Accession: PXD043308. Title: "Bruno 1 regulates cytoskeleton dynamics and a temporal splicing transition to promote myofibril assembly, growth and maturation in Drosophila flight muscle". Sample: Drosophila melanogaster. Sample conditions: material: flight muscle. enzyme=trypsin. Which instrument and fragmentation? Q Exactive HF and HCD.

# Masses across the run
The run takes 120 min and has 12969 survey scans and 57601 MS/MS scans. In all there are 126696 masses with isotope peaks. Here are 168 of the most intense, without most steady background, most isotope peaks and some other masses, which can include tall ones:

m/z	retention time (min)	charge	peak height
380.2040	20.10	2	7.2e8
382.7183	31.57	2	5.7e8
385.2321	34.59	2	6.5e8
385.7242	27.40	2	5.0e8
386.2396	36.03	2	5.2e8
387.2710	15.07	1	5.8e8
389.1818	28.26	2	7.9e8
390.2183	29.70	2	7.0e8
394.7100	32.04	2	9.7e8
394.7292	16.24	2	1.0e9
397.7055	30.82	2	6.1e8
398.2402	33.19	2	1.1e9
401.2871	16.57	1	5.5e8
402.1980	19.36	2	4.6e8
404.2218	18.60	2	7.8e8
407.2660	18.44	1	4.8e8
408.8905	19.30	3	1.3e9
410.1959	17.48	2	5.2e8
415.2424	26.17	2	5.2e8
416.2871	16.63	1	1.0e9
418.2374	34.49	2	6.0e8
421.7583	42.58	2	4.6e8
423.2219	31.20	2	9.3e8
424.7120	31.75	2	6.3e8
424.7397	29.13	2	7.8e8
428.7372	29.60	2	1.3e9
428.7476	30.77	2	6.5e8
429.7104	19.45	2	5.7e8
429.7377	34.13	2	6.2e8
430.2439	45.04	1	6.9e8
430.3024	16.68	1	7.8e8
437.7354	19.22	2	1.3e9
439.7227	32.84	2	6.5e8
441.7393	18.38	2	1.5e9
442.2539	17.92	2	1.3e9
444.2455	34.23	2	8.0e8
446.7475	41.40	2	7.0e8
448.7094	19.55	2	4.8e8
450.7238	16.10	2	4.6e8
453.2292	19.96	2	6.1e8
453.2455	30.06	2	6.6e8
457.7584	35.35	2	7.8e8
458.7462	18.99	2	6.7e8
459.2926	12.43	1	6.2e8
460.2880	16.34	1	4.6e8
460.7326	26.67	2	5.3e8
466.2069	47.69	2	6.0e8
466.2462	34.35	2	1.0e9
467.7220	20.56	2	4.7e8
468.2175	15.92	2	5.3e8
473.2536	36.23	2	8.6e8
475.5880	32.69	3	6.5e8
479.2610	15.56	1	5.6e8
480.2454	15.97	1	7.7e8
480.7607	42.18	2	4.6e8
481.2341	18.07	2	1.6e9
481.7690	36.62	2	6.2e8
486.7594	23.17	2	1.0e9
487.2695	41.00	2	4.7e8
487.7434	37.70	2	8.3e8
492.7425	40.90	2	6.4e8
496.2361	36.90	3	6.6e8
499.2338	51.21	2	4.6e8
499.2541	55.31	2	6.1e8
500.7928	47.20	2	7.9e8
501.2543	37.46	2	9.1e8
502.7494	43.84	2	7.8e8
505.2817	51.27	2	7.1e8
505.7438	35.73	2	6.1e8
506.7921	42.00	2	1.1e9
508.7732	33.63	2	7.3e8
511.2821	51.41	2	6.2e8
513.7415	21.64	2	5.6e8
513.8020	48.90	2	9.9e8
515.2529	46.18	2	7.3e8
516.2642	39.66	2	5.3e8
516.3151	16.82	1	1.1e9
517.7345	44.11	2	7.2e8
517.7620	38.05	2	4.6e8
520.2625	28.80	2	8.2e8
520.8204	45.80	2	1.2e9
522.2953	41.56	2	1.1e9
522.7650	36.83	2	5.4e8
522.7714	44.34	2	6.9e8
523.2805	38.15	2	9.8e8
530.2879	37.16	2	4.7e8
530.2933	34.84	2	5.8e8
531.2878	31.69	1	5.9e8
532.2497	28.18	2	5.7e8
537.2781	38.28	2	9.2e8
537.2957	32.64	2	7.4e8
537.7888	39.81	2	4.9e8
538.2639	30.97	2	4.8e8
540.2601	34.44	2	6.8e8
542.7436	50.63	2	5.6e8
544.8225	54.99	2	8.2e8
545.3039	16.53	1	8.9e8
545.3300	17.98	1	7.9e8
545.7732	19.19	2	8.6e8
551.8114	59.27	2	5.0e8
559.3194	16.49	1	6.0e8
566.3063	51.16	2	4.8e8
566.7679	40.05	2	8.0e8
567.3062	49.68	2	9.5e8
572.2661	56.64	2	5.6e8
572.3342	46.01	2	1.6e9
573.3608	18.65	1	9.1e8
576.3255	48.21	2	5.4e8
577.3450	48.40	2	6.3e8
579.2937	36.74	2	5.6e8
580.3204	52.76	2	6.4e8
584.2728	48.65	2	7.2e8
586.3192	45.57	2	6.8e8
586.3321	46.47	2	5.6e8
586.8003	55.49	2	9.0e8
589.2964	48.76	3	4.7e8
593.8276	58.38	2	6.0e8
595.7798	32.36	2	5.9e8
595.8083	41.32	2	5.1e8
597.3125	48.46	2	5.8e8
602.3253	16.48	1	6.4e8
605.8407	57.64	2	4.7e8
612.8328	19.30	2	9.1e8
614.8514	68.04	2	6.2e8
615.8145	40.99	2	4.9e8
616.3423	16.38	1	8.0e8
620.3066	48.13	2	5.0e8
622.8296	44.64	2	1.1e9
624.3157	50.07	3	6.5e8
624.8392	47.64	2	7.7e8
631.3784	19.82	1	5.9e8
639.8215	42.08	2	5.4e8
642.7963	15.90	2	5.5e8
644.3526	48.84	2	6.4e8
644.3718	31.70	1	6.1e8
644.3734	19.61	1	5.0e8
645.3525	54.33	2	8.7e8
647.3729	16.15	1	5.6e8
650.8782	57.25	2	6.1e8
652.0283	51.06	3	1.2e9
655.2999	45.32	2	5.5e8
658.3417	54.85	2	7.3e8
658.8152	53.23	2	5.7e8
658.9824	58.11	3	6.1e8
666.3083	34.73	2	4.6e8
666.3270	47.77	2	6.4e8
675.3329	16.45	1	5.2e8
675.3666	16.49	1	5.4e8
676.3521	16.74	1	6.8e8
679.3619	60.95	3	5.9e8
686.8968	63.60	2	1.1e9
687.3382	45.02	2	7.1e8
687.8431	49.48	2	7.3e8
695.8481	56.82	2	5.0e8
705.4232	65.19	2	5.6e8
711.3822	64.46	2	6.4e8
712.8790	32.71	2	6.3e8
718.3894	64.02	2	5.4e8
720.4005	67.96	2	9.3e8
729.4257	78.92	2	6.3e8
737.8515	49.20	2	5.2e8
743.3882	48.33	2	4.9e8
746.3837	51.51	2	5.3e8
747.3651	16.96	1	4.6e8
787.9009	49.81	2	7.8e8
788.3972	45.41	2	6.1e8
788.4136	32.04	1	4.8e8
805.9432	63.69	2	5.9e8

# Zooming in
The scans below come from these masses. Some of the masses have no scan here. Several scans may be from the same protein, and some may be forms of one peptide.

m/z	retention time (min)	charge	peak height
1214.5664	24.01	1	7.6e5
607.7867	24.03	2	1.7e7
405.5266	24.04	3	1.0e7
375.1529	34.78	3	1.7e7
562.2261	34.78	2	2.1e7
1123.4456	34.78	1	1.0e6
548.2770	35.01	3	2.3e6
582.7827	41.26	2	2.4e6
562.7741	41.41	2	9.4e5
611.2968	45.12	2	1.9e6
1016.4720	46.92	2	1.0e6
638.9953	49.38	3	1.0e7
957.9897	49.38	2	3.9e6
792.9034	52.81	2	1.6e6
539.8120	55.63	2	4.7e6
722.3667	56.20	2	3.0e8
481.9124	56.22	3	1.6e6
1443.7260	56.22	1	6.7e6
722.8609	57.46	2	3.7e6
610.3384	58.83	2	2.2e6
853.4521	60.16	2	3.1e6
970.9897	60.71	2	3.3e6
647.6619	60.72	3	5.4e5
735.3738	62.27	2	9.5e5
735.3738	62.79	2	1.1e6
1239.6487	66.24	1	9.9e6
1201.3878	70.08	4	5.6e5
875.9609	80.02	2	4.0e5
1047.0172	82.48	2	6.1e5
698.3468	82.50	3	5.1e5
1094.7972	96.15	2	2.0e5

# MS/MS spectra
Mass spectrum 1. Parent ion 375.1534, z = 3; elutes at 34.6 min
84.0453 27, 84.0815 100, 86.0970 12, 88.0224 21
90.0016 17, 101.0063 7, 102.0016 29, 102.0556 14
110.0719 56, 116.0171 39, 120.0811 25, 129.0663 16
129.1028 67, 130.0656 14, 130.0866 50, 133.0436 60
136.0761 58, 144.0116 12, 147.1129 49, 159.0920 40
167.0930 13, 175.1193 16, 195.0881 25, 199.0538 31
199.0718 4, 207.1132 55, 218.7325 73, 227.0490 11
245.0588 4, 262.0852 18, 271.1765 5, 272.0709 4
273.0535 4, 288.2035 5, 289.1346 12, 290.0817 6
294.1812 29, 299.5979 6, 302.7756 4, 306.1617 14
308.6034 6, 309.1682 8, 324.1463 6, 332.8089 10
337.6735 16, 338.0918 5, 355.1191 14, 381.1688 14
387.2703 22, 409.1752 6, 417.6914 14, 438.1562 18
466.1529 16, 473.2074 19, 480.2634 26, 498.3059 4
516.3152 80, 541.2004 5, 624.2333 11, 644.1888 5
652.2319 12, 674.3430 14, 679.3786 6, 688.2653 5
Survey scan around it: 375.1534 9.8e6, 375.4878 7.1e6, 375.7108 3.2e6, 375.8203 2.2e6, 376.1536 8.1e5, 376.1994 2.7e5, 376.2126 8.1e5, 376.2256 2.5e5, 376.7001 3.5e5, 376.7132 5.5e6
Fragment matches: 84.05 -> E-H2O immonium, 84.08 -> K-NH3 immonium, 102.06 -> E immonium, 110.07 -> H immonium, 120.08 -> F immonium, 129.10 -> y1-H2O, 130.09 -> y1-NH3, 133.04 -> a1, 147.11 -> y1, 159.09 -> W immonium, 262.09 -> a2, 272.07 -> b2-H2O, 290.08 -> b2, 294.18 -> y2, 309.17 -> y4++, 337.67 -> y5++, 355.12 -> internal-C[Carbamidomethyl]GH, 381.17 -> internal-GHW, 409.18 -> y6-NH3++, 417.69 -> y6++, 473.21 -> y7-H2O++, 480.26 -> y3, 541.20 -> internal-C[Carbamidomethyl]GHW, 644.19 -> b5, 674.34 -> y5
Putative peptide: C[Carbamidomethyl]EC[Carbamidomethyl]GHWFK - 99%
Source protein: RH49324p (COX5B, Q86NN8)

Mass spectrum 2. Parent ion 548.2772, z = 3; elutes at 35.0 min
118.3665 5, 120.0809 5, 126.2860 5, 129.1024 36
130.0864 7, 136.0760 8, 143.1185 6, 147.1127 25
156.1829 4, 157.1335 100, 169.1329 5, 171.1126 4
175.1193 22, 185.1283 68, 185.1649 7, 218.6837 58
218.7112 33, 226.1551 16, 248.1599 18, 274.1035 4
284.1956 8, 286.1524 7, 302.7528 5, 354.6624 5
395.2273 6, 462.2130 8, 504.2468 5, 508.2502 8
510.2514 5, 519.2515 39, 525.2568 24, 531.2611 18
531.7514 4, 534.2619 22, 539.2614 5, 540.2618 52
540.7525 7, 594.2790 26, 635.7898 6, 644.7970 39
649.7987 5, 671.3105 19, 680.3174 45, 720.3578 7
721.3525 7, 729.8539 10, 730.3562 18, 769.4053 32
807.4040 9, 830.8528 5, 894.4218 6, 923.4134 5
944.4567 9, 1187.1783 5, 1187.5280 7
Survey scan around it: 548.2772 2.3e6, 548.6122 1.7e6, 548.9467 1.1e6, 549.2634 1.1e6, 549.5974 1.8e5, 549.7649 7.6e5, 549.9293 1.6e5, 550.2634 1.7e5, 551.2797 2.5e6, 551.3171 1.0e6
Fragment matches: 120.08 -> F immonium, 129.10 -> y1-H2O, 130.09 -> y1-NH3, 143.12 -> internal-VA-CO, 147.11 -> y1, 157.13 -> a2, 171.11 -> internal-VA, 185.13 -> b2, 248.16 -> y2, 274.10 -> internal-TGD, 284.20 -> b3, 395.23 -> y3, 508.25 -> y9++, 594.28 -> y11++, 635.79 -> y12-H2O++, 644.80 -> y12++, 671.31 -> y13-H2O++, 680.32 -> y13++, 720.36 -> y6, 729.85 -> y14++, 807.40 -> y7, 944.46 -> y8, 1187.53 -> y11
Putative peptide: ALVATGDAHSHTSFTK - 99%
Source protein: Tripeptidyl-peptidase 2 (TppII, Q9V6K1)

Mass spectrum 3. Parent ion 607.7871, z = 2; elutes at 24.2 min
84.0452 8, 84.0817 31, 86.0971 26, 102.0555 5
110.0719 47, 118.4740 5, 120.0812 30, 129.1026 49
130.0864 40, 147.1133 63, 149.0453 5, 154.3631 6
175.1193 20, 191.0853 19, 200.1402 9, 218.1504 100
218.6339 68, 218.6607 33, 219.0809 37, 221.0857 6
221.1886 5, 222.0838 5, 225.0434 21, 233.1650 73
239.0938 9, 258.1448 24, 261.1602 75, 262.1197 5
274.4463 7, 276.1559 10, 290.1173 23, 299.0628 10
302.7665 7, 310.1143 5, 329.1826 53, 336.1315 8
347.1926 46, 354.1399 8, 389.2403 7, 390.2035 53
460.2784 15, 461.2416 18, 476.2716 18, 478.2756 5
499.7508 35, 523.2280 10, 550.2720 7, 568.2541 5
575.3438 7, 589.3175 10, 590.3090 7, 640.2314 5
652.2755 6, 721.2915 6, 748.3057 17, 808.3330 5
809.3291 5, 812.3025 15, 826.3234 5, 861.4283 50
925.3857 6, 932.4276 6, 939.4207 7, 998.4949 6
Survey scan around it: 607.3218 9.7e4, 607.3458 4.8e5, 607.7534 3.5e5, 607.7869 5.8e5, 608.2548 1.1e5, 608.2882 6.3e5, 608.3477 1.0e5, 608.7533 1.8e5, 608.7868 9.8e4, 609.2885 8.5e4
Fragment matches: 84.05 -> E-H2O immonium, 84.08 -> K-NH3 immonium, 86.10 -> L/I immonium, 102.06 -> E immonium, 110.07 -> H immonium, 129.10 -> y1-H2O, 130.09 -> y1-NH3, 147.11 -> y1, 258.14 -> y2-H2O, 276.16 -> y2, 336.13 -> b3-H2O, 354.14 -> b3, 389.24 -> y3, 476.27 -> y4, 499.75 -> y9++, 550.27 -> y10++, 575.34 -> y5, 640.23 -> b6, 721.29 -> b7-H2O, 808.33 -> b8-H2O, 826.32 -> b8, 861.43 -> y8, 939.42 -> b9, 998.49 -> y9
Putative peptide: DTHGNDVSLEK - 99%
Source protein: Glutathione peroxidase (CG12013, Q86NS7)

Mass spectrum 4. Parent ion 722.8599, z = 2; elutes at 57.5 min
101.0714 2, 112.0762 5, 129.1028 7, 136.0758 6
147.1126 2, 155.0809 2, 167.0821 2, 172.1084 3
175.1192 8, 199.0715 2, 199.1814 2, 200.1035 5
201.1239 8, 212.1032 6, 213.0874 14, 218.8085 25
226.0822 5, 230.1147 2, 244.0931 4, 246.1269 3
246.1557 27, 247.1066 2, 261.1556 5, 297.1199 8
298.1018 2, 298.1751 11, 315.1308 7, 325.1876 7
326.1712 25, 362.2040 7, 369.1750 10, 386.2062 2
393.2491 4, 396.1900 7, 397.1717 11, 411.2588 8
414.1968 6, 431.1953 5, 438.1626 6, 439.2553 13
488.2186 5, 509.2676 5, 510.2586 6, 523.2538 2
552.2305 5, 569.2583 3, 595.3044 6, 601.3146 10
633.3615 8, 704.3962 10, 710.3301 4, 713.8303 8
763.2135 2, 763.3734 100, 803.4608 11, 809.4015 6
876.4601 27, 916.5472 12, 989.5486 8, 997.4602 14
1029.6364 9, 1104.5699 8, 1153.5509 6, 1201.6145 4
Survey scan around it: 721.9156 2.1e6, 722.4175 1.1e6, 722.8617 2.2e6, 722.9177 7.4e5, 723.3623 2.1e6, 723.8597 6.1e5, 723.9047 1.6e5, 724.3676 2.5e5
Fragment matches: 175.12 -> y1, 226.08 -> b2-H2O, 244.09 -> b2, 246.16 -> y2, 298.18 -> internal-IPS, 326.17 -> internal-PN[Deamidated]L, 411.26 -> internal-LIPS, 438.16 -> b4-H2O, 439.26 -> internal-PN[Deamidated]LI, 552.23 -> b5-NH3, 569.26 -> b5, 601.31 -> y11++, 763.37 -> y7, 876.46 -> y8, 989.55 -> y9, 1104.57 -> y10, 1201.61 -> y11
Putative peptide: ENPN[Deamidated]LIPSAFDAR - 99%
Source protein: RH49324p (COX5B, Q86NN8)

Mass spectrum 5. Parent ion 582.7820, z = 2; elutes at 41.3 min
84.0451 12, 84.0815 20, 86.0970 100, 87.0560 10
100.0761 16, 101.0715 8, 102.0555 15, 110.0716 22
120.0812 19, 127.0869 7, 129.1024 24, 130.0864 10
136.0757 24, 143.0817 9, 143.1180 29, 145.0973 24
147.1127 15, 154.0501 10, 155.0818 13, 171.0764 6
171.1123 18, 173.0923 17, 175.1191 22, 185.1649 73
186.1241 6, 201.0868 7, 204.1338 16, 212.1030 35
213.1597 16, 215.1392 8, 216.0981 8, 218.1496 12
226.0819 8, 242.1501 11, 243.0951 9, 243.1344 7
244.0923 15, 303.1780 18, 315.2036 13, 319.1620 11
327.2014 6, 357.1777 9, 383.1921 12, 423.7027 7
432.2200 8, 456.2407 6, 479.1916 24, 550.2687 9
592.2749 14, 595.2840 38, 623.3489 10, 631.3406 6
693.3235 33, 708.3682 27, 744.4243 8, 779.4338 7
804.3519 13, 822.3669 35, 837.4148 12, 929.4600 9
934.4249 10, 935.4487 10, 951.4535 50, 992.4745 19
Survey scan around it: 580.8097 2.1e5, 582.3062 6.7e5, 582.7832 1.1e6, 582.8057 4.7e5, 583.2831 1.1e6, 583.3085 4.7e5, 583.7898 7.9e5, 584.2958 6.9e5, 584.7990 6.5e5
Fragment matches: 84.05 -> E-H2O immonium, 84.08 -> K-NH3 immonium, 86.10 -> L/I immonium, 102.06 -> E immonium, 129.10 -> y1-H2O, 130.09 -> y1-NH3, 145.10 -> a2, 147.11 -> y1, 155.08 -> b2-H2O, 173.09 -> b2, 186.12 -> y2-H2O, 204.13 -> y2, 212.10 -> b3-H2O, 319.16 -> y3, 479.19 -> y4, 592.27 -> y5, 693.32 -> y6, 804.35 -> y7-H2O, 822.37 -> y7, 935.45 -> y8, 992.47 -> y9
Putative peptide: ATGLETLC[Carbamidomethyl]DGK - 99%
Source protein: Tripeptidyl-peptidase 2 (TppII, Q9V6K1)
Another precursor seems to contribute: LVNEIYEQR [z=2] - 175.12 -> y1, 213.16 -> b2, 303.18 -> y2, 327.20 -> b3, 432.22 -> y3, 595.28 -> y4, 708.37 -> y5, 837.41 -> y6, 951.45 -> y7

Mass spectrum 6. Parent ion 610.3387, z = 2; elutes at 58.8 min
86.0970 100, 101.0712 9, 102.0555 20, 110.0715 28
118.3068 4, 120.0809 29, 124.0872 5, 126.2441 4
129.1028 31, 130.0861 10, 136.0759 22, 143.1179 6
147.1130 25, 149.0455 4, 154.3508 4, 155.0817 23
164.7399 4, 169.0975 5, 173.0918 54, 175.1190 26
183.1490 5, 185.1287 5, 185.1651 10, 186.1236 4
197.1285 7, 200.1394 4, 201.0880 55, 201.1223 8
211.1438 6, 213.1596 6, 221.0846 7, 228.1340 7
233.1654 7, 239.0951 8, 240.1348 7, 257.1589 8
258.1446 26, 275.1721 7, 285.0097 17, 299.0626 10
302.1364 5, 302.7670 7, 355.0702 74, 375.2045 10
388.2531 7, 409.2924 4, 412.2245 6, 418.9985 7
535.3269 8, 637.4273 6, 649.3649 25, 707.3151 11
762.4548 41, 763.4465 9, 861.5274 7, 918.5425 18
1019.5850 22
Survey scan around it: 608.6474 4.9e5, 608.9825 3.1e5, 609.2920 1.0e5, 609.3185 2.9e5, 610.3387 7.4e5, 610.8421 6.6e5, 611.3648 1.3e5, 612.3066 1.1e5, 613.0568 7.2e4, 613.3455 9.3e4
Fragment matches: 86.10 -> L/I immonium, 101.07 -> Q immonium, 102.06 -> E immonium, 120.08 -> F immonium, 129.10 -> y1-H2O, 130.09 -> y1-NH3, 147.11 -> y1, 173.09 -> a2, 185.17 -> internal-VL-CO, 200.14 -> internal-LN-CO, 201.09 -> b2, 213.16 -> internal-VL, 228.13 -> internal-LN, 258.14 -> y2-NH3, 275.17 -> y2, 302.14 -> b3, 375.20 -> internal-LNF, 388.25 -> y3, 535.33 -> y4, 649.36 -> y5, 762.45 -> y6, 861.53 -> y7, 918.54 -> y8, 1019.59 -> y9
Putative peptide: AETGVLNFLQK - 99%
Source protein: Tripeptidyl-peptidase 2 (TppII, Q9V6K1)

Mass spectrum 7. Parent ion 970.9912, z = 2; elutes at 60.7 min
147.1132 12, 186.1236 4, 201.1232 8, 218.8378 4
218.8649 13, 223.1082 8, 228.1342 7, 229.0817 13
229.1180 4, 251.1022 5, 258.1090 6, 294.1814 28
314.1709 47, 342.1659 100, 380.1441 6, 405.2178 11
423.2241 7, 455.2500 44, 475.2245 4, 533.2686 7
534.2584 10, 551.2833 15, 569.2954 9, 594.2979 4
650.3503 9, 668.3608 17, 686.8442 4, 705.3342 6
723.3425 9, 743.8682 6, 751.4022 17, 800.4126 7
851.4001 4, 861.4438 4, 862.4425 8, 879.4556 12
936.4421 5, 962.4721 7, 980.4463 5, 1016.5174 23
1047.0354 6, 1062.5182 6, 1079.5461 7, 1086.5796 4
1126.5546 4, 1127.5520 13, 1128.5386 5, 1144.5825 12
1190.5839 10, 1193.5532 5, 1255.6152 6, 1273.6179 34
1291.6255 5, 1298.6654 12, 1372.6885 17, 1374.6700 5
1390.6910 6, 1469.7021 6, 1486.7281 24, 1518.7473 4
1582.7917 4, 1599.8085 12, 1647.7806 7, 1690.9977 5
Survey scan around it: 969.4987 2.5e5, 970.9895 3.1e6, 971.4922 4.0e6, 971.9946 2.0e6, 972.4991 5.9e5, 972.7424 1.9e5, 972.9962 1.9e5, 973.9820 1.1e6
Fragment matches: 147.11 -> y1, 201.12 -> internal-TV, 228.13 -> internal-LN, 229.08 -> b2, 229.12 -> internal-DI, 258.11 -> internal-EQ, 294.18 -> y2, 314.17 -> a3, 342.17 -> b3, 405.22 -> y3-H2O, 423.22 -> y3, 455.25 -> b4, 533.27 -> y4-H2O, 534.26 -> y4-NH3, 551.28 -> y4, 569.30 -> b5, 650.35 -> y5, 668.36 -> b6, 686.84 -> y11++, 743.87 -> y12++, 751.40 -> y6, 800.41 -> y13++, 861.44 -> y7-H2O, 879.46 -> y7, 962.47 -> parent-NH3++, 1016.52 -> y8, 1062.52 -> b9, 1126.55 -> y9-H2O, 1127.55 -> y9-NH3, 1144.58 -> y9, 1190.58 -> b10, 1255.62 -> y10-H2O, 1273.62 -> y10, 1291.63 -> b11, 1372.69 -> y11, 1390.69 -> b12, 1469.70 -> y12-NH3, 1486.73 -> y12, 1518.75 -> b13, 1582.79 -> y13-NH3, 1599.81 -> y13, 1647.78 -> b14
Putative peptide: [Acetyl]-ADILNVEQHQTVQEFK - 99%
Source protein: FI19014p1 (Fim, Q8IQZ7)

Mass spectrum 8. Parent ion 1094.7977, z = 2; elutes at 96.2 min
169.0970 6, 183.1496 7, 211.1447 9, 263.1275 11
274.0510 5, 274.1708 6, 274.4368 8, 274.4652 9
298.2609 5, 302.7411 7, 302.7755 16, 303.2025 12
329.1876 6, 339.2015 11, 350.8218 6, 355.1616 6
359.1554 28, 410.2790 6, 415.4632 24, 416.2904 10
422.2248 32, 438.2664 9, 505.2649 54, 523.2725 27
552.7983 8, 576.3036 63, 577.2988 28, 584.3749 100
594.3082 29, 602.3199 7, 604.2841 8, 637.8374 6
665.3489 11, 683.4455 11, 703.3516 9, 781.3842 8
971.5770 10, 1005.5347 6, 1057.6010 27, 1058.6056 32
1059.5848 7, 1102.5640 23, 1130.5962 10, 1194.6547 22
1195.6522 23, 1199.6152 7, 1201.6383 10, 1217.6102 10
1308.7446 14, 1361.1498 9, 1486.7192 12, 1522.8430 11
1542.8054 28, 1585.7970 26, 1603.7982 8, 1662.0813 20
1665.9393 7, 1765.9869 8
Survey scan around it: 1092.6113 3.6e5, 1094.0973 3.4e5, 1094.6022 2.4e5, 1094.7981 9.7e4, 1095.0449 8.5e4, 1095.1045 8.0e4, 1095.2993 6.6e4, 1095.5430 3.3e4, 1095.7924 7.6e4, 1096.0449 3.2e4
Fragment matches: no ion series assigned
Putative peptide: unknown

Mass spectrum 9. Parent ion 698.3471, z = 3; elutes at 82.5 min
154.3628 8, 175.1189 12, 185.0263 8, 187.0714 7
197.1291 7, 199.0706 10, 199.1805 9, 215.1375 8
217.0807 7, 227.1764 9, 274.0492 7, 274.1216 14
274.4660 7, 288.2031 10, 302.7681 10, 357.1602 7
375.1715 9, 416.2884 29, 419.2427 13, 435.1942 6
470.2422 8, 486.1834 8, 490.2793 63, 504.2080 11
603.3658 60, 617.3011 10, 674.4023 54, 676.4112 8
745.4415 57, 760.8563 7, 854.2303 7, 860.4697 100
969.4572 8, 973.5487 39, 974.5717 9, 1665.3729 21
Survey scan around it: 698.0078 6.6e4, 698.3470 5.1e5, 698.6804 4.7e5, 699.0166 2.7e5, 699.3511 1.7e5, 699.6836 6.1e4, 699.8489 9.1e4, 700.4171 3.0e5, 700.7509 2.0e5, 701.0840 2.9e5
Fragment matches: 175.12 -> y1, 187.07 -> internal-EG, 197.13 -> internal-TI-H2O, 199.07 -> internal-ES-H2O, 215.14 -> internal-TI, 217.08 -> internal-ES, 274.12 -> b2, 288.20 -> y2, 357.16 -> b3-H2O, 375.17 -> b3, 419.24 -> y3, 470.24 -> b4-H2O, 490.28 -> y4, 603.37 -> y5, 617.30 -> b5, 674.40 -> y6, 745.44 -> y7, 860.47 -> y8, 973.55 -> y9
Putative peptide: IC[Carbamidomethyl]TIEGTESEIDAALAMIR - 99%
Source protein: RE73736p (spoon, Q7KVW1)

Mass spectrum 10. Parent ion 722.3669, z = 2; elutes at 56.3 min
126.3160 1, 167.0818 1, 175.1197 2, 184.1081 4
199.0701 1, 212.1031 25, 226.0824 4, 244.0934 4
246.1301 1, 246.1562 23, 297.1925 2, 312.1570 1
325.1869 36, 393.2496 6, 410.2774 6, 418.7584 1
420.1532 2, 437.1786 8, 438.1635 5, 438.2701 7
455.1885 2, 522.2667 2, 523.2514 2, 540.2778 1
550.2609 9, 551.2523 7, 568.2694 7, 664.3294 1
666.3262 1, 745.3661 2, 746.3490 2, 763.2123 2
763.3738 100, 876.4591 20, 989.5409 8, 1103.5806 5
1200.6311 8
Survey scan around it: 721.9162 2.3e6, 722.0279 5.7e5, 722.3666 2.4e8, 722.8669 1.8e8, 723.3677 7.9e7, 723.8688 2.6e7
Relative to scan 4, this peptide measures about 0.99 Da lighter. Shared peaks include that scan's b2, y1, y2, y7, y8 and y9. Moved by the same mass: that scan's b5 to 568.27, y10 to 1103.58, y11 to 1200.63.
Fragment matches: 175.12 -> y1, 184.11 -> internal-NP-CO, 212.10 -> internal-NP, 226.08 -> b2-H2O, 244.09 -> b2, 246.16 -> y2, 325.19 -> internal-PNL, 437.18 -> b4-H2O, 438.16 -> b4-NH3, 438.27 -> internal-PNLI, 455.19 -> b4, 540.28 -> a5, 550.26 -> b5-H2O, 551.25 -> b5-NH3, 568.27 -> b5, 664.33 -> b6-NH3, 666.33 -> y6, 745.37 -> y7-H2O, 746.35 -> y7-NH3, 763.37 -> y7, 876.46 -> y8, 989.54 -> y9, 1103.58 -> y10, 1200.63 -> y11
Putative peptide: ENPNLIPSAFDAR - 99%
Source protein: RH49324p (COX5B, Q86NN8)

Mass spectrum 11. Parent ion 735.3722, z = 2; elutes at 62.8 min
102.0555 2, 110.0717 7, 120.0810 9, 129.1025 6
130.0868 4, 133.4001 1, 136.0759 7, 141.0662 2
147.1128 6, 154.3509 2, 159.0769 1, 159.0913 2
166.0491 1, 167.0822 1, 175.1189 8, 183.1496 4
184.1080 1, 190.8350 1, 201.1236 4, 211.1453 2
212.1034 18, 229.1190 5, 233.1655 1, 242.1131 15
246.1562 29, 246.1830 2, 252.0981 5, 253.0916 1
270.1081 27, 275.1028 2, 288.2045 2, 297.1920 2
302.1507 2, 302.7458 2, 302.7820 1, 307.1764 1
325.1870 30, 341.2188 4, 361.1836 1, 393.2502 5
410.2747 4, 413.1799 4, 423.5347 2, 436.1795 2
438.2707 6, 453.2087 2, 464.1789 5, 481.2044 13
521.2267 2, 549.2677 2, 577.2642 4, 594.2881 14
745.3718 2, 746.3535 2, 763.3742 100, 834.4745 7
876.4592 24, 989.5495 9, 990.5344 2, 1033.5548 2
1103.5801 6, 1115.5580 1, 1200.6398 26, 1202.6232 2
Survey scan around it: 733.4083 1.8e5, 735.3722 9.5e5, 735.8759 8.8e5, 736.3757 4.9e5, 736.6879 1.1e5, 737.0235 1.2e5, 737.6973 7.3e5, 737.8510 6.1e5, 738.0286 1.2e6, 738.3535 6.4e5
Relative to scan 10, this peptide measures about 26.01 Da heavier. The peaks in common include that scan's y1, y2, y7, y8, y9, y10 and y11. Shifted by that mass: that scan's b2 to 270.11, b4 to 481.20, b5 to 594.29.
Fragment matches: 102.06 -> E immonium, 120.08 -> F immonium, 141.07 -> internal-SA-H2O, 159.08 -> internal-SA, 175.12 -> y1, 183.15 -> internal-IP-CO, 184.11 -> internal-NP-CO, 211.15 -> internal-IP, 212.10 -> internal-NP, 242.11 -> a2, 246.16 -> y2, 252.10 -> b2-H2O, 270.11 -> b2, 325.19 -> internal-PNL, 341.22 -> internal-NLI, 361.18 -> y3, 438.27 -> internal-PNLI, 453.21 -> a4, 464.18 -> b4-NH3, 481.20 -> b4, 577.26 -> b5-NH3, 594.29 -> b5, 746.35 -> y7-NH3, 763.37 -> y7, 876.46 -> y8, 989.55 -> y9, 1103.58 -> y10, 1200.64 -> y11
Putative peptide: [Delta:H(2)C(2)]-ENPNLIPSAFDAR - 90%
Source protein: RH49324p (COX5B, Q86NN8)

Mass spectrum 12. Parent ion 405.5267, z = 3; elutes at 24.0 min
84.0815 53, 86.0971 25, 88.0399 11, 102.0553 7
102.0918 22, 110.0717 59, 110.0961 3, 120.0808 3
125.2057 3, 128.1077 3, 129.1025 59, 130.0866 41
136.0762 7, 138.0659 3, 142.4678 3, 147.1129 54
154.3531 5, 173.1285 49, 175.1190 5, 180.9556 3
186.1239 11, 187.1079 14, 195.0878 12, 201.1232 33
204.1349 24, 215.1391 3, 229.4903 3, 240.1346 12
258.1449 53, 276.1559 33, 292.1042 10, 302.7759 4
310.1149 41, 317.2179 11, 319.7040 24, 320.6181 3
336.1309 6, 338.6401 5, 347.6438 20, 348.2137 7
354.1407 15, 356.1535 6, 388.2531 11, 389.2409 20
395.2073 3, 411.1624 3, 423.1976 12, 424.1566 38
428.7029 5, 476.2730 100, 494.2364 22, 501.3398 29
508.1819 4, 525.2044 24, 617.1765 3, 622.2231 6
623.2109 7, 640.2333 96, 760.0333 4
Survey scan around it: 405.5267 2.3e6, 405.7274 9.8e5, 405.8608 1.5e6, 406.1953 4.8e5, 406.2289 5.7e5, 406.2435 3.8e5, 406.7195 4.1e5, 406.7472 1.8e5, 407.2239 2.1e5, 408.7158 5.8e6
Same neutral mass as scan 3, at another charge and at about the same time. Shared peaks include that scan's b3, b6, y1, y2, y3 and y4.
Fragment matches: 84.08 -> K-NH3 immonium, 86.10 -> L/I immonium, 88.04 -> a1, 102.06 -> E immonium, 110.07 -> H immonium, 129.10 -> y1-H2O, 130.09 -> y1-NH3, 147.11 -> y1, 173.13 -> internal-SL-CO, 187.11 -> internal-VS, 201.12 -> internal-SL, 258.14 -> y2-H2O, 276.16 -> y2, 320.62 -> b6++, 336.13 -> b3-H2O, 354.14 -> b3, 389.24 -> y3, 411.16 -> b4, 424.16 -> internal-HGND, 476.27 -> y4, 508.18 -> b5-NH3, 525.20 -> b5, 622.22 -> b6-H2O, 623.21 -> b6-NH3, 640.23 -> b6
Putative peptide: DTHGNDVSLEK - 99%
Source protein: Glutathione peroxidase (CG12013, Q86NS7)
Another precursor seems to contribute: HGDLAAVK [z=2] - 195.09 -> b2, 310.11 -> b3, 317.22 -> y3, 388.25 -> y4, 423.20 -> b4, 494.24 -> b5, 501.34 -> y5

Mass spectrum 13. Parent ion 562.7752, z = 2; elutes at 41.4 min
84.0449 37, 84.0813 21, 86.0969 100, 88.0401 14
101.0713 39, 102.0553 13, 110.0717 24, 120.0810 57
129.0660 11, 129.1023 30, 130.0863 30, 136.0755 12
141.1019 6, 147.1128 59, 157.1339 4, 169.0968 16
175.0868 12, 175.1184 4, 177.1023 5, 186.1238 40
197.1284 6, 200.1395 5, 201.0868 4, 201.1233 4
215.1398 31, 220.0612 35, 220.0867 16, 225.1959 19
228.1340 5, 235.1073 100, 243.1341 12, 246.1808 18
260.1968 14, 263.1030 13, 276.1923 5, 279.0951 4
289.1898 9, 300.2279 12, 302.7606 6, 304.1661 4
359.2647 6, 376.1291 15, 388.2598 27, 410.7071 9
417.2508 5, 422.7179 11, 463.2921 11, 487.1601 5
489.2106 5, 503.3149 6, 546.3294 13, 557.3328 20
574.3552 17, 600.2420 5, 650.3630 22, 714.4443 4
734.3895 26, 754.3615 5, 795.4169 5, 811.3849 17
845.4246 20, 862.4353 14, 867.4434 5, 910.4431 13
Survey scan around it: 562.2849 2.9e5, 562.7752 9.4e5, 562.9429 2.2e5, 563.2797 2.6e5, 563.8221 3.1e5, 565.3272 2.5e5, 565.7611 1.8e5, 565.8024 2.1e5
Fragment matches: 84.04 -> Q-NH3 immonium, 84.08 -> K-NH3 immonium, 86.10 -> L/I immonium, 88.04 -> a1, 101.07 -> Q immonium, 120.08 -> F immonium, 129.10 -> y1-H2O, 130.09 -> y1-NH3, 147.11 -> y1, 235.11 -> a2, 246.18 -> y2, 263.10 -> b2, 359.26 -> y3, 376.13 -> internal-QC[Carbamidomethyl]S, 422.72 -> y7-H2O++, 489.21 -> internal-C[Carbamidomethyl]SQI, 557.33 -> y5-NH3, 574.36 -> y5, 734.39 -> y6, 845.42 -> y7-NH3
Putative peptide: DFQC[Carbamidomethyl]SQIVK - 99%
Source protein: Tripeptidyl-peptidase 2 (TppII, Q9V6K1)

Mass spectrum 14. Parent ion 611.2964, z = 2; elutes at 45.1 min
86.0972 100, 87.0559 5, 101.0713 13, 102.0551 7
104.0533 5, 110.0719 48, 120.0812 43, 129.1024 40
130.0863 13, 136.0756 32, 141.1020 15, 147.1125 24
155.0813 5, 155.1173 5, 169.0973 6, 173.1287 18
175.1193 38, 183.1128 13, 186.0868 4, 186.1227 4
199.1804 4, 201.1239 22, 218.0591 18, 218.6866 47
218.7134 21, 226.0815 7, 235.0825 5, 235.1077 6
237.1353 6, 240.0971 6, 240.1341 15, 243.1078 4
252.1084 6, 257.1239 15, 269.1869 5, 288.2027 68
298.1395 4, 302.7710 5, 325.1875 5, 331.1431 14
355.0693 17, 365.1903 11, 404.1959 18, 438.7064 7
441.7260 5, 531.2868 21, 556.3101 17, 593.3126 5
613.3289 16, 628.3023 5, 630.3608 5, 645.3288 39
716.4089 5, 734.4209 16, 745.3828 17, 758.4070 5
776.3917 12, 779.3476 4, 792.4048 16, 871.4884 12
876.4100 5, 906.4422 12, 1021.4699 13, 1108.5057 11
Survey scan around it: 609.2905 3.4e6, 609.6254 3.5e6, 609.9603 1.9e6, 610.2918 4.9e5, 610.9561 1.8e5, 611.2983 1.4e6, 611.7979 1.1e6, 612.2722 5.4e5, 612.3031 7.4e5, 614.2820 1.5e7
Fragment matches: 86.10 -> L/I immonium, 87.06 -> N immonium, 120.08 -> F immonium, 173.13 -> a2, 175.12 -> y1, 183.11 -> b2-H2O, 201.12 -> b2, 243.11 -> internal-NGA, 288.20 -> y2, 298.14 -> b3-H2O, 531.29 -> y5, 628.30 -> y6-NH3, 645.33 -> y6, 792.40 -> y7, 906.44 -> y8, 1021.47 -> y9, 1108.51 -> y10
Putative peptide: LSDNFNGADLR - 99%
Source protein: LP16188p (Rpt4-RA, C1C3F8)

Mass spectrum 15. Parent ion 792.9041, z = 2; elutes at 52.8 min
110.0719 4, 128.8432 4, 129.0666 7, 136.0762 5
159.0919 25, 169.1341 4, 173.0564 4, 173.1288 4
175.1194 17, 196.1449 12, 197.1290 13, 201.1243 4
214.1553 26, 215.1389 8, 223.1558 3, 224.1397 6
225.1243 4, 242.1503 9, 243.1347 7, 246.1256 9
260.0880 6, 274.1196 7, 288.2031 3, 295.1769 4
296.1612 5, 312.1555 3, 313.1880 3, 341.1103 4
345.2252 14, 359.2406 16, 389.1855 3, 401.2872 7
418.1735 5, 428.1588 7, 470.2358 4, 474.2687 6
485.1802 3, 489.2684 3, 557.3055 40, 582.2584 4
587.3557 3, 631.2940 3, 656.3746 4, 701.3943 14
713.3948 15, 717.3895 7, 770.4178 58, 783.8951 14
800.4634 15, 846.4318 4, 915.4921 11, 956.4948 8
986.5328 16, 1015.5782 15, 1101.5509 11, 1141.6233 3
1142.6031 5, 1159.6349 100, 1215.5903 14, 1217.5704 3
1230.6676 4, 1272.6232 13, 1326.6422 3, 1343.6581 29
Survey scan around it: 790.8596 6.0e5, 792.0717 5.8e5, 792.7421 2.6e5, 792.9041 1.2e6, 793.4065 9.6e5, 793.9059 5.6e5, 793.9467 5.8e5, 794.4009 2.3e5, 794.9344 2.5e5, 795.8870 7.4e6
Fragment matches: 175.12 -> y1, 214.16 -> a2, 224.14 -> b2-H2O, 225.12 -> b2-NH3, 242.15 -> b2, 288.20 -> y2, 295.18 -> b3-H2O, 296.16 -> b3-NH3, 313.19 -> b3, 359.24 -> y3, 474.27 -> y4, 582.26 -> b6-NH3, 587.36 -> y5, 701.39 -> y6, 783.90 -> parent-H2O++, 800.46 -> y7, 915.49 -> y8, 986.53 -> y9, 1101.55 -> y10, 1215.59 -> y11, 1272.62 -> y12, 1326.64 -> y13-NH3, 1343.66 -> y13
Putative peptide: QIAGNDADVNLDALR - 99%
Source protein: FI19014p1 (Fim, Q8IQZ7)

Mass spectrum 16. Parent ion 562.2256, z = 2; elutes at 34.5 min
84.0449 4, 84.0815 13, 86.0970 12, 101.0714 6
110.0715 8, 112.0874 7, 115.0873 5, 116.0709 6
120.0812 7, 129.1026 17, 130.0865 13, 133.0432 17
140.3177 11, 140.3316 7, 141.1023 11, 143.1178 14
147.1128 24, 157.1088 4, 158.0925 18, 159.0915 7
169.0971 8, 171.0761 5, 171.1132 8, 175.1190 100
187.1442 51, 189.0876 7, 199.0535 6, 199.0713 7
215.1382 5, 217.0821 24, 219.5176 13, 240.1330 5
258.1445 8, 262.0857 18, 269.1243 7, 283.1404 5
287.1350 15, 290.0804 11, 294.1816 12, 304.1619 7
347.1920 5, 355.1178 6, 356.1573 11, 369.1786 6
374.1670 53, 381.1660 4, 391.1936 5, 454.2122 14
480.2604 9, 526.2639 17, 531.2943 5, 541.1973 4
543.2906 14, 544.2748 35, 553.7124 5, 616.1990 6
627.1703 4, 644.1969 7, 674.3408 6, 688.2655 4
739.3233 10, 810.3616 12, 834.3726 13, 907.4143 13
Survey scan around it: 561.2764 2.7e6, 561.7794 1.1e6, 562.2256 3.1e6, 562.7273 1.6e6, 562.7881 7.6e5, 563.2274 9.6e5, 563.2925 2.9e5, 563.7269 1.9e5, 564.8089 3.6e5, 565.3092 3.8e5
Same neutral mass as scan 1, at another charge and at about the same time. Shared peaks include scan 1's b2, b5, y1, y2, y3 and y5.
Fragment matches: 84.04 -> E-H2O immonium, 84.08 -> K-NH3 immonium, 110.07 -> H immonium, 120.08 -> F immonium, 129.10 -> y1-H2O, 130.09 -> y1-NH3, 133.04 -> a1, 147.11 -> y1, 159.09 -> W immonium, 262.09 -> a2, 290.08 -> b2, 294.18 -> y2, 480.26 -> y3, 553.71 -> parent-NH3++, 616.20 -> a5, 644.20 -> b5, 674.34 -> y5, 834.37 -> y6
Putative peptide: C[Carbamidomethyl]EC[Carbamidomethyl]GHWFK - 99%
Source protein: RH49324p (COX5B, Q86NN8)
Another precursor seems to contribute: TIPANYDAEK [z=2] - 215.14 -> b2, 347.19 -> y3, 739.32 -> y6, 810.36 -> y7, 907.41 -> y8

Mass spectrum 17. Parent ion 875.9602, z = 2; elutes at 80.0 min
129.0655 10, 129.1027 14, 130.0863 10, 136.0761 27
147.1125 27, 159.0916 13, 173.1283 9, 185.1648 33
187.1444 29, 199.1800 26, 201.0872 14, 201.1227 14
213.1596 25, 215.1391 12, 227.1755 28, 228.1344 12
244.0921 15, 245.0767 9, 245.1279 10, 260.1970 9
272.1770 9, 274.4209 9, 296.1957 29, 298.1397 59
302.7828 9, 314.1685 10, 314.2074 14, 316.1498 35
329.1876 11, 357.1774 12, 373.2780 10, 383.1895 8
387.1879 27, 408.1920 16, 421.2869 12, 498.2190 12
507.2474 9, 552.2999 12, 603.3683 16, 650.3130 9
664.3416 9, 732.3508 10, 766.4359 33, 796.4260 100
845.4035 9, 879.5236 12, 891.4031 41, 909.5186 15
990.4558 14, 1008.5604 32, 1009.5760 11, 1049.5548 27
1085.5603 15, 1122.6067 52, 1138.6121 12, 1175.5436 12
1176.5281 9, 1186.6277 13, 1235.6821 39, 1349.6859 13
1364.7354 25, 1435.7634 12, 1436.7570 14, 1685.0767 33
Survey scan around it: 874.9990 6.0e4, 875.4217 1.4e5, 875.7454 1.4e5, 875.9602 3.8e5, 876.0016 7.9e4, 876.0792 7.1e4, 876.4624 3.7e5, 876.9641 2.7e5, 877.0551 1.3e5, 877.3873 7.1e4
Fragment matches: 129.10 -> y1-H2O, 130.09 -> y1-NH3, 136.08 -> Y immonium, 147.11 -> y1, 260.20 -> y2, 298.14 -> b3-H2O, 314.17 -> internal-LAE, 316.15 -> b3, 357.18 -> internal-EIN, 373.28 -> y3, 387.19 -> b4, 498.22 -> b5-H2O, 507.25 -> internal-ELYT, 603.37 -> y5, 766.44 -> y6, 879.52 -> y7, 1008.56 -> y8, 1122.61 -> y9, 1235.68 -> y10, 1364.74 -> y11, 1435.76 -> y12, 1436.76 -> y12 13C
Putative peptide: DSLAEINELYTEIIK - 99%
Source protein: Tripeptidyl-peptidase 2 (TppII, Q9V6K1)

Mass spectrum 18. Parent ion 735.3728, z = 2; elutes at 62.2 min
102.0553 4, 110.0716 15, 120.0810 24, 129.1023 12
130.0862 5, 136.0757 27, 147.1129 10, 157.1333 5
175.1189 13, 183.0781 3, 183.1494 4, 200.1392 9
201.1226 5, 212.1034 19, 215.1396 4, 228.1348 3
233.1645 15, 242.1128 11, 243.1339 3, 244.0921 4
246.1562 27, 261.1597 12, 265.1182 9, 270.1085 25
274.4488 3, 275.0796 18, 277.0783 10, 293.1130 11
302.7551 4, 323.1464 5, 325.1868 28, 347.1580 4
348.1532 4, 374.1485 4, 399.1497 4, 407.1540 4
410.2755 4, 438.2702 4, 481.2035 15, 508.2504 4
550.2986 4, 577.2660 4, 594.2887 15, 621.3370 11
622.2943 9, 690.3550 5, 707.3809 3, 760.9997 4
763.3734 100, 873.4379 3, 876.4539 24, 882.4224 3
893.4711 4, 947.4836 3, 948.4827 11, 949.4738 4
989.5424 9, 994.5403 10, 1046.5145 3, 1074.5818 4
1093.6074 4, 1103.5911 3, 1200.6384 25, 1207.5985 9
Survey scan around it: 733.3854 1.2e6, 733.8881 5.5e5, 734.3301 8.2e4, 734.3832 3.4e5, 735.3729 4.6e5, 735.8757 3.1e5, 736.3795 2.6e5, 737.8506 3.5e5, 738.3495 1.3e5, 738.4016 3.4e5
Same precursor as scan 11. Shared peaks include scan 11's b5, y1, y2, y7, y8, y9, y10 and y11.
Fragment matches: 102.06 -> E immonium, 120.08 -> F immonium, 175.12 -> y1, 200.14 -> internal-NL-CO, 212.10 -> internal-NP, 228.13 -> internal-NL, 242.11 -> a2, 246.16 -> y2, 270.11 -> b2, 325.19 -> internal-PNL, 438.27 -> internal-PNLI, 481.20 -> b4, 508.25 -> y4, 577.27 -> b5-NH3, 594.29 -> b5, 763.37 -> y7, 876.45 -> y8, 989.54 -> y9, 1103.59 -> y10, 1200.64 -> y11
Putative peptide: [Delta:H(2)C(2)]-ENPNLIPSAFDAR - 90%
Source protein: RH49324p (COX5B, Q86NN8)

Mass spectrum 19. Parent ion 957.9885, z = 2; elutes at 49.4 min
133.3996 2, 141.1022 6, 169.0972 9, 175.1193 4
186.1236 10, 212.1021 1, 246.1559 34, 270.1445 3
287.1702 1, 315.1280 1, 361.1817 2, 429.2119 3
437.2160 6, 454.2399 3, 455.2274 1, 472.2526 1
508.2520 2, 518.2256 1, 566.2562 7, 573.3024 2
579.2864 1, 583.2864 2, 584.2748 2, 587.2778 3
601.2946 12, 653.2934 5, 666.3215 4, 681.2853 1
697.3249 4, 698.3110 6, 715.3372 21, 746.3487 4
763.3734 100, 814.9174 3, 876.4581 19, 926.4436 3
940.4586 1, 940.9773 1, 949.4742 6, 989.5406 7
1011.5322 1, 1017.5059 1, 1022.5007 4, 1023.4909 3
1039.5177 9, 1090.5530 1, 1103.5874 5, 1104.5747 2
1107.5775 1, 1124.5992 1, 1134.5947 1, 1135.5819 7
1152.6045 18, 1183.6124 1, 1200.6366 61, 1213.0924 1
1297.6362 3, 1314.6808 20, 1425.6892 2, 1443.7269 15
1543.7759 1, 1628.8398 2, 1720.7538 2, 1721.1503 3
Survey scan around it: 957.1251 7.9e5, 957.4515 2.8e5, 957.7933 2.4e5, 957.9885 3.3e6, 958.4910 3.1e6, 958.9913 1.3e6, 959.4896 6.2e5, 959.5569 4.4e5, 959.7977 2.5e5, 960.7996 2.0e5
Against scan 10, the neutral mass is about 471.24 Da heavier. Shared peaks include that scan's y1, y2, y6, y7, y8, y9, y10 and y11. Shifted by that mass: scan 10's b2 to 715.34 (b7 here), b5 to 1039.52 (b10 here).
Fragment matches: 175.12 -> y1, 212.10 -> internal-NP, 246.16 -> y2, 287.17 -> internal-TK[Carbamidomethyl], 361.18 -> y3, 429.21 -> internal-K[Carbamidomethyl]EN, 454.24 -> b5-H2O, 455.23 -> b5-NH3, 472.25 -> b5, 508.25 -> y4, 518.23 -> internal-PSAFD, 573.30 -> a6, 579.29 -> y5, 583.29 -> b6-H2O, 601.29 -> b6, 666.32 -> y6, 697.32 -> b7-H2O, 698.31 -> b7-NH3, 715.34 -> b7, 746.35 -> y7-NH3, 763.37 -> y7, 814.92 -> y14++, 876.46 -> y8, 949.47 -> parent-NH3++, 989.54 -> y9, 1039.52 -> b10, 1103.59 -> y10, 1124.60 -> a11, 1134.59 -> b11-H2O, 1135.58 -> b11-NH3, 1152.60 -> b11, 1183.61 -> y11-NH3, 1200.64 -> y11, 1314.68 -> y12, 1443.73 -> y13, 1628.84 -> y14
Putative peptide: GAGTK[Carbamidomethyl]ENPNLIPSAFDAR - 90%
Source protein: RH49324p (COX5B, Q86NN8)

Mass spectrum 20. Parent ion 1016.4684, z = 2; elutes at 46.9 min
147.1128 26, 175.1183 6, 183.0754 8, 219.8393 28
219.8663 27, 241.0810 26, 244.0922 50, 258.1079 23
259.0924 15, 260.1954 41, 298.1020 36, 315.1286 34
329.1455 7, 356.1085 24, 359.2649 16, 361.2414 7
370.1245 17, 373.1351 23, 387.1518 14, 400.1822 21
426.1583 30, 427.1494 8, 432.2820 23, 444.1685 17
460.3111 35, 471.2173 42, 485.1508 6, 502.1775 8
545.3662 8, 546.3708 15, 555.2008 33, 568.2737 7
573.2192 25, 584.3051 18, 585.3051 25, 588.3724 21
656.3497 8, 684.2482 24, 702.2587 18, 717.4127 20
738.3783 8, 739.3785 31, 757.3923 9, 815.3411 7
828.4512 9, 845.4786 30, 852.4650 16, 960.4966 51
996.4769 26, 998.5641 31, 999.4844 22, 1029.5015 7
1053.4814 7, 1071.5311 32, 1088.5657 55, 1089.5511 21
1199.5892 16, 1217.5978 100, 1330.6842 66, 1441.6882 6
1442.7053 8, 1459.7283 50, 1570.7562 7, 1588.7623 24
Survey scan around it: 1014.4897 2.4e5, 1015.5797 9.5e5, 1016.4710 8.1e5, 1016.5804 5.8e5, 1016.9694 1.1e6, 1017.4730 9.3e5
Fragment matches: 147.11 -> y1, 183.08 -> b2-H2O, 241.08 -> internal-EE-H2O, 244.09 -> internal-DQ, 258.11 -> internal-QE, 259.09 -> internal-EE, 260.20 -> y2, 298.10 -> b3-H2O, 315.13 -> internal-ADQ, 359.26 -> y3, 373.14 -> internal-DQE, 387.15 -> internal-QEE, 426.16 -> b4-H2O, 427.15 -> b4-NH3, 444.17 -> b4, 460.31 -> y4, 502.18 -> internal-DQEE, 555.20 -> b5-H2O, 573.22 -> b5, 588.37 -> y5, 684.25 -> b6-H2O, 702.26 -> b6, 717.41 -> y6, 815.34 -> b7, 828.45 -> y7-NH3, 845.48 -> y7, 960.50 -> y8, 1071.53 -> y9-NH3, 1088.57 -> y9, 1199.59 -> y10-H2O, 1217.60 -> y10, 1330.68 -> y11, 1442.71 -> y12-NH3, 1459.73 -> y12, 1570.76 -> y13-H2O, 1588.76 -> y13
Putative peptide: EADQEELEQDQEQTVLK - 99%
Source protein: RE73736p (spoon, Q7KVW1)

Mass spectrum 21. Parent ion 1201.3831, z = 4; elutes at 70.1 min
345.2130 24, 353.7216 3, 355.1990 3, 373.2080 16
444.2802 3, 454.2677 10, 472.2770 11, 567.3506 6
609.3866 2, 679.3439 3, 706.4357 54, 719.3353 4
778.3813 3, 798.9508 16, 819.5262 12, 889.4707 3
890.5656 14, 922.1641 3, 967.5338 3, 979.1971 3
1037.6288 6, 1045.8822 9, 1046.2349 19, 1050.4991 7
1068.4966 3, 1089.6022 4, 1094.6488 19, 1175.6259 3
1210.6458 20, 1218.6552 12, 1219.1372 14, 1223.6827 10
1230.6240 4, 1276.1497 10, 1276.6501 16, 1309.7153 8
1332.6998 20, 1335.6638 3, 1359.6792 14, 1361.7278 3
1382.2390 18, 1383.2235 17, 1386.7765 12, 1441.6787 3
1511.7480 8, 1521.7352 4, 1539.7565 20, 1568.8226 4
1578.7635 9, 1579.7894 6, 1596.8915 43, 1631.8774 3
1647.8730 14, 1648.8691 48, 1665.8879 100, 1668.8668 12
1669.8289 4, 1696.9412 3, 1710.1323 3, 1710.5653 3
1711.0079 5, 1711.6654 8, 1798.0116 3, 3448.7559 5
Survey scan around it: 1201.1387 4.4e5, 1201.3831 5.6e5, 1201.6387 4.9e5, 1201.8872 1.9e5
Fragment matches: no ion series assigned
Putative peptide: no peptide assigned

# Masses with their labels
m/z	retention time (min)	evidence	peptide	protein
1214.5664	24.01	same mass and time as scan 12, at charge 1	DTHGNDVSLEK	Glutathione peroxidase (Q86NS7)
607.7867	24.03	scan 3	DTHGNDVSLEK	Glutathione peroxidase (Q86NS7)
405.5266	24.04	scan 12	DTHGNDVSLEK	Glutathione peroxidase (Q86NS7)
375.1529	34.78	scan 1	C[Carbamidomethyl]EC[Carbamidomethyl]GHWFK	COX5B
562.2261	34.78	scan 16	C[Carbamidomethyl]EC[Carbamidomethyl]GHWFK	COX5B
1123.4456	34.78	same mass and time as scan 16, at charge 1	C[Carbamidomethyl]EC[Carbamidomethyl]GHWFK	COX5B
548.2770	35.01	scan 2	ALVATGDAHSHTSFTK	TppII
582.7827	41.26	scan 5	ATGLETLC[Carbamidomethyl]DGK	TppII
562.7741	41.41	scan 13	DFQC[Carbamidomethyl]SQIVK	TppII
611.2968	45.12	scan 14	LSDNFNGADLR	Rpt4-RA
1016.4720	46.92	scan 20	EADQEELEQDQEQTVLK	spoon
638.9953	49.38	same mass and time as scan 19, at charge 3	GAGTK[Carbamidomethyl]ENPNLIPSAFDAR	COX5B
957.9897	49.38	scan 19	GAGTK[Carbamidomethyl]ENPNLIPSAFDAR	COX5B
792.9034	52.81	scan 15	QIAGNDADVNLDALR	Fim
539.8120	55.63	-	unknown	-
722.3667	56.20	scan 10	ENPNLIPSAFDAR	COX5B
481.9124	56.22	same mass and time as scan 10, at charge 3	ENPNLIPSAFDAR	COX5B
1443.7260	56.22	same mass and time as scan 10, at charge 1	ENPNLIPSAFDAR	COX5B
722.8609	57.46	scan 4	ENPN[Deamidated]LIPSAFDAR	COX5B
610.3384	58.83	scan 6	AETGVLNFLQK	TppII
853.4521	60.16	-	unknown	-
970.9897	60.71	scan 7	[Acetyl]-ADILNVEQHQTVQEFK	Fim
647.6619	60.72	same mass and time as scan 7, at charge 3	[Acetyl]-ADILNVEQHQTVQEFK	Fim
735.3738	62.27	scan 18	[Delta:H(2)C(2)]-ENPNLIPSAFDAR	COX5B
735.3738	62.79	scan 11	[Delta:H(2)C(2)]-ENPNLIPSAFDAR	COX5B
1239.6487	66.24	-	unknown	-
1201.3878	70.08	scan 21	unknown	-
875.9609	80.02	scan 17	DSLAEINELYTEIIK	TppII
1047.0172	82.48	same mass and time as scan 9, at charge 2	IC[Carbamidomethyl]TIEGTESEIDAALAMIR	spoon
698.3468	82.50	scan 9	IC[Carbamidomethyl]TIEGTESEIDAALAMIR	spoon
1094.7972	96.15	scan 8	unknown	-

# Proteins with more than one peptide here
- Scans 1, 4, 10, 11, 16, 18 and 19: 3 peptides of RH49324p (COX5B, Q86NN8). These scans cover residues 97-114 and 140-147 of its 154 residues.
- Scans 2, 5, 6, 13 and 17: 5 peptides of Tripeptidyl-peptidase 2 (TppII, Q9V6K1). These scans cover residues 106-116, 138-148, 980-995, 1199-1207 and 1350-1364 of its 1441 residues.
- Scans 7 and 15: 2 peptides of FI19014p1 (Fim, Q8IQZ7). These scans cover residues 2-17 and 312-326 of its 641 residues.
- Scans 9 and 20: 2 peptides of RE73736p (spoon, Q7KVW1). These scans cover residues 247-263 and 356-374 of its 607 residues.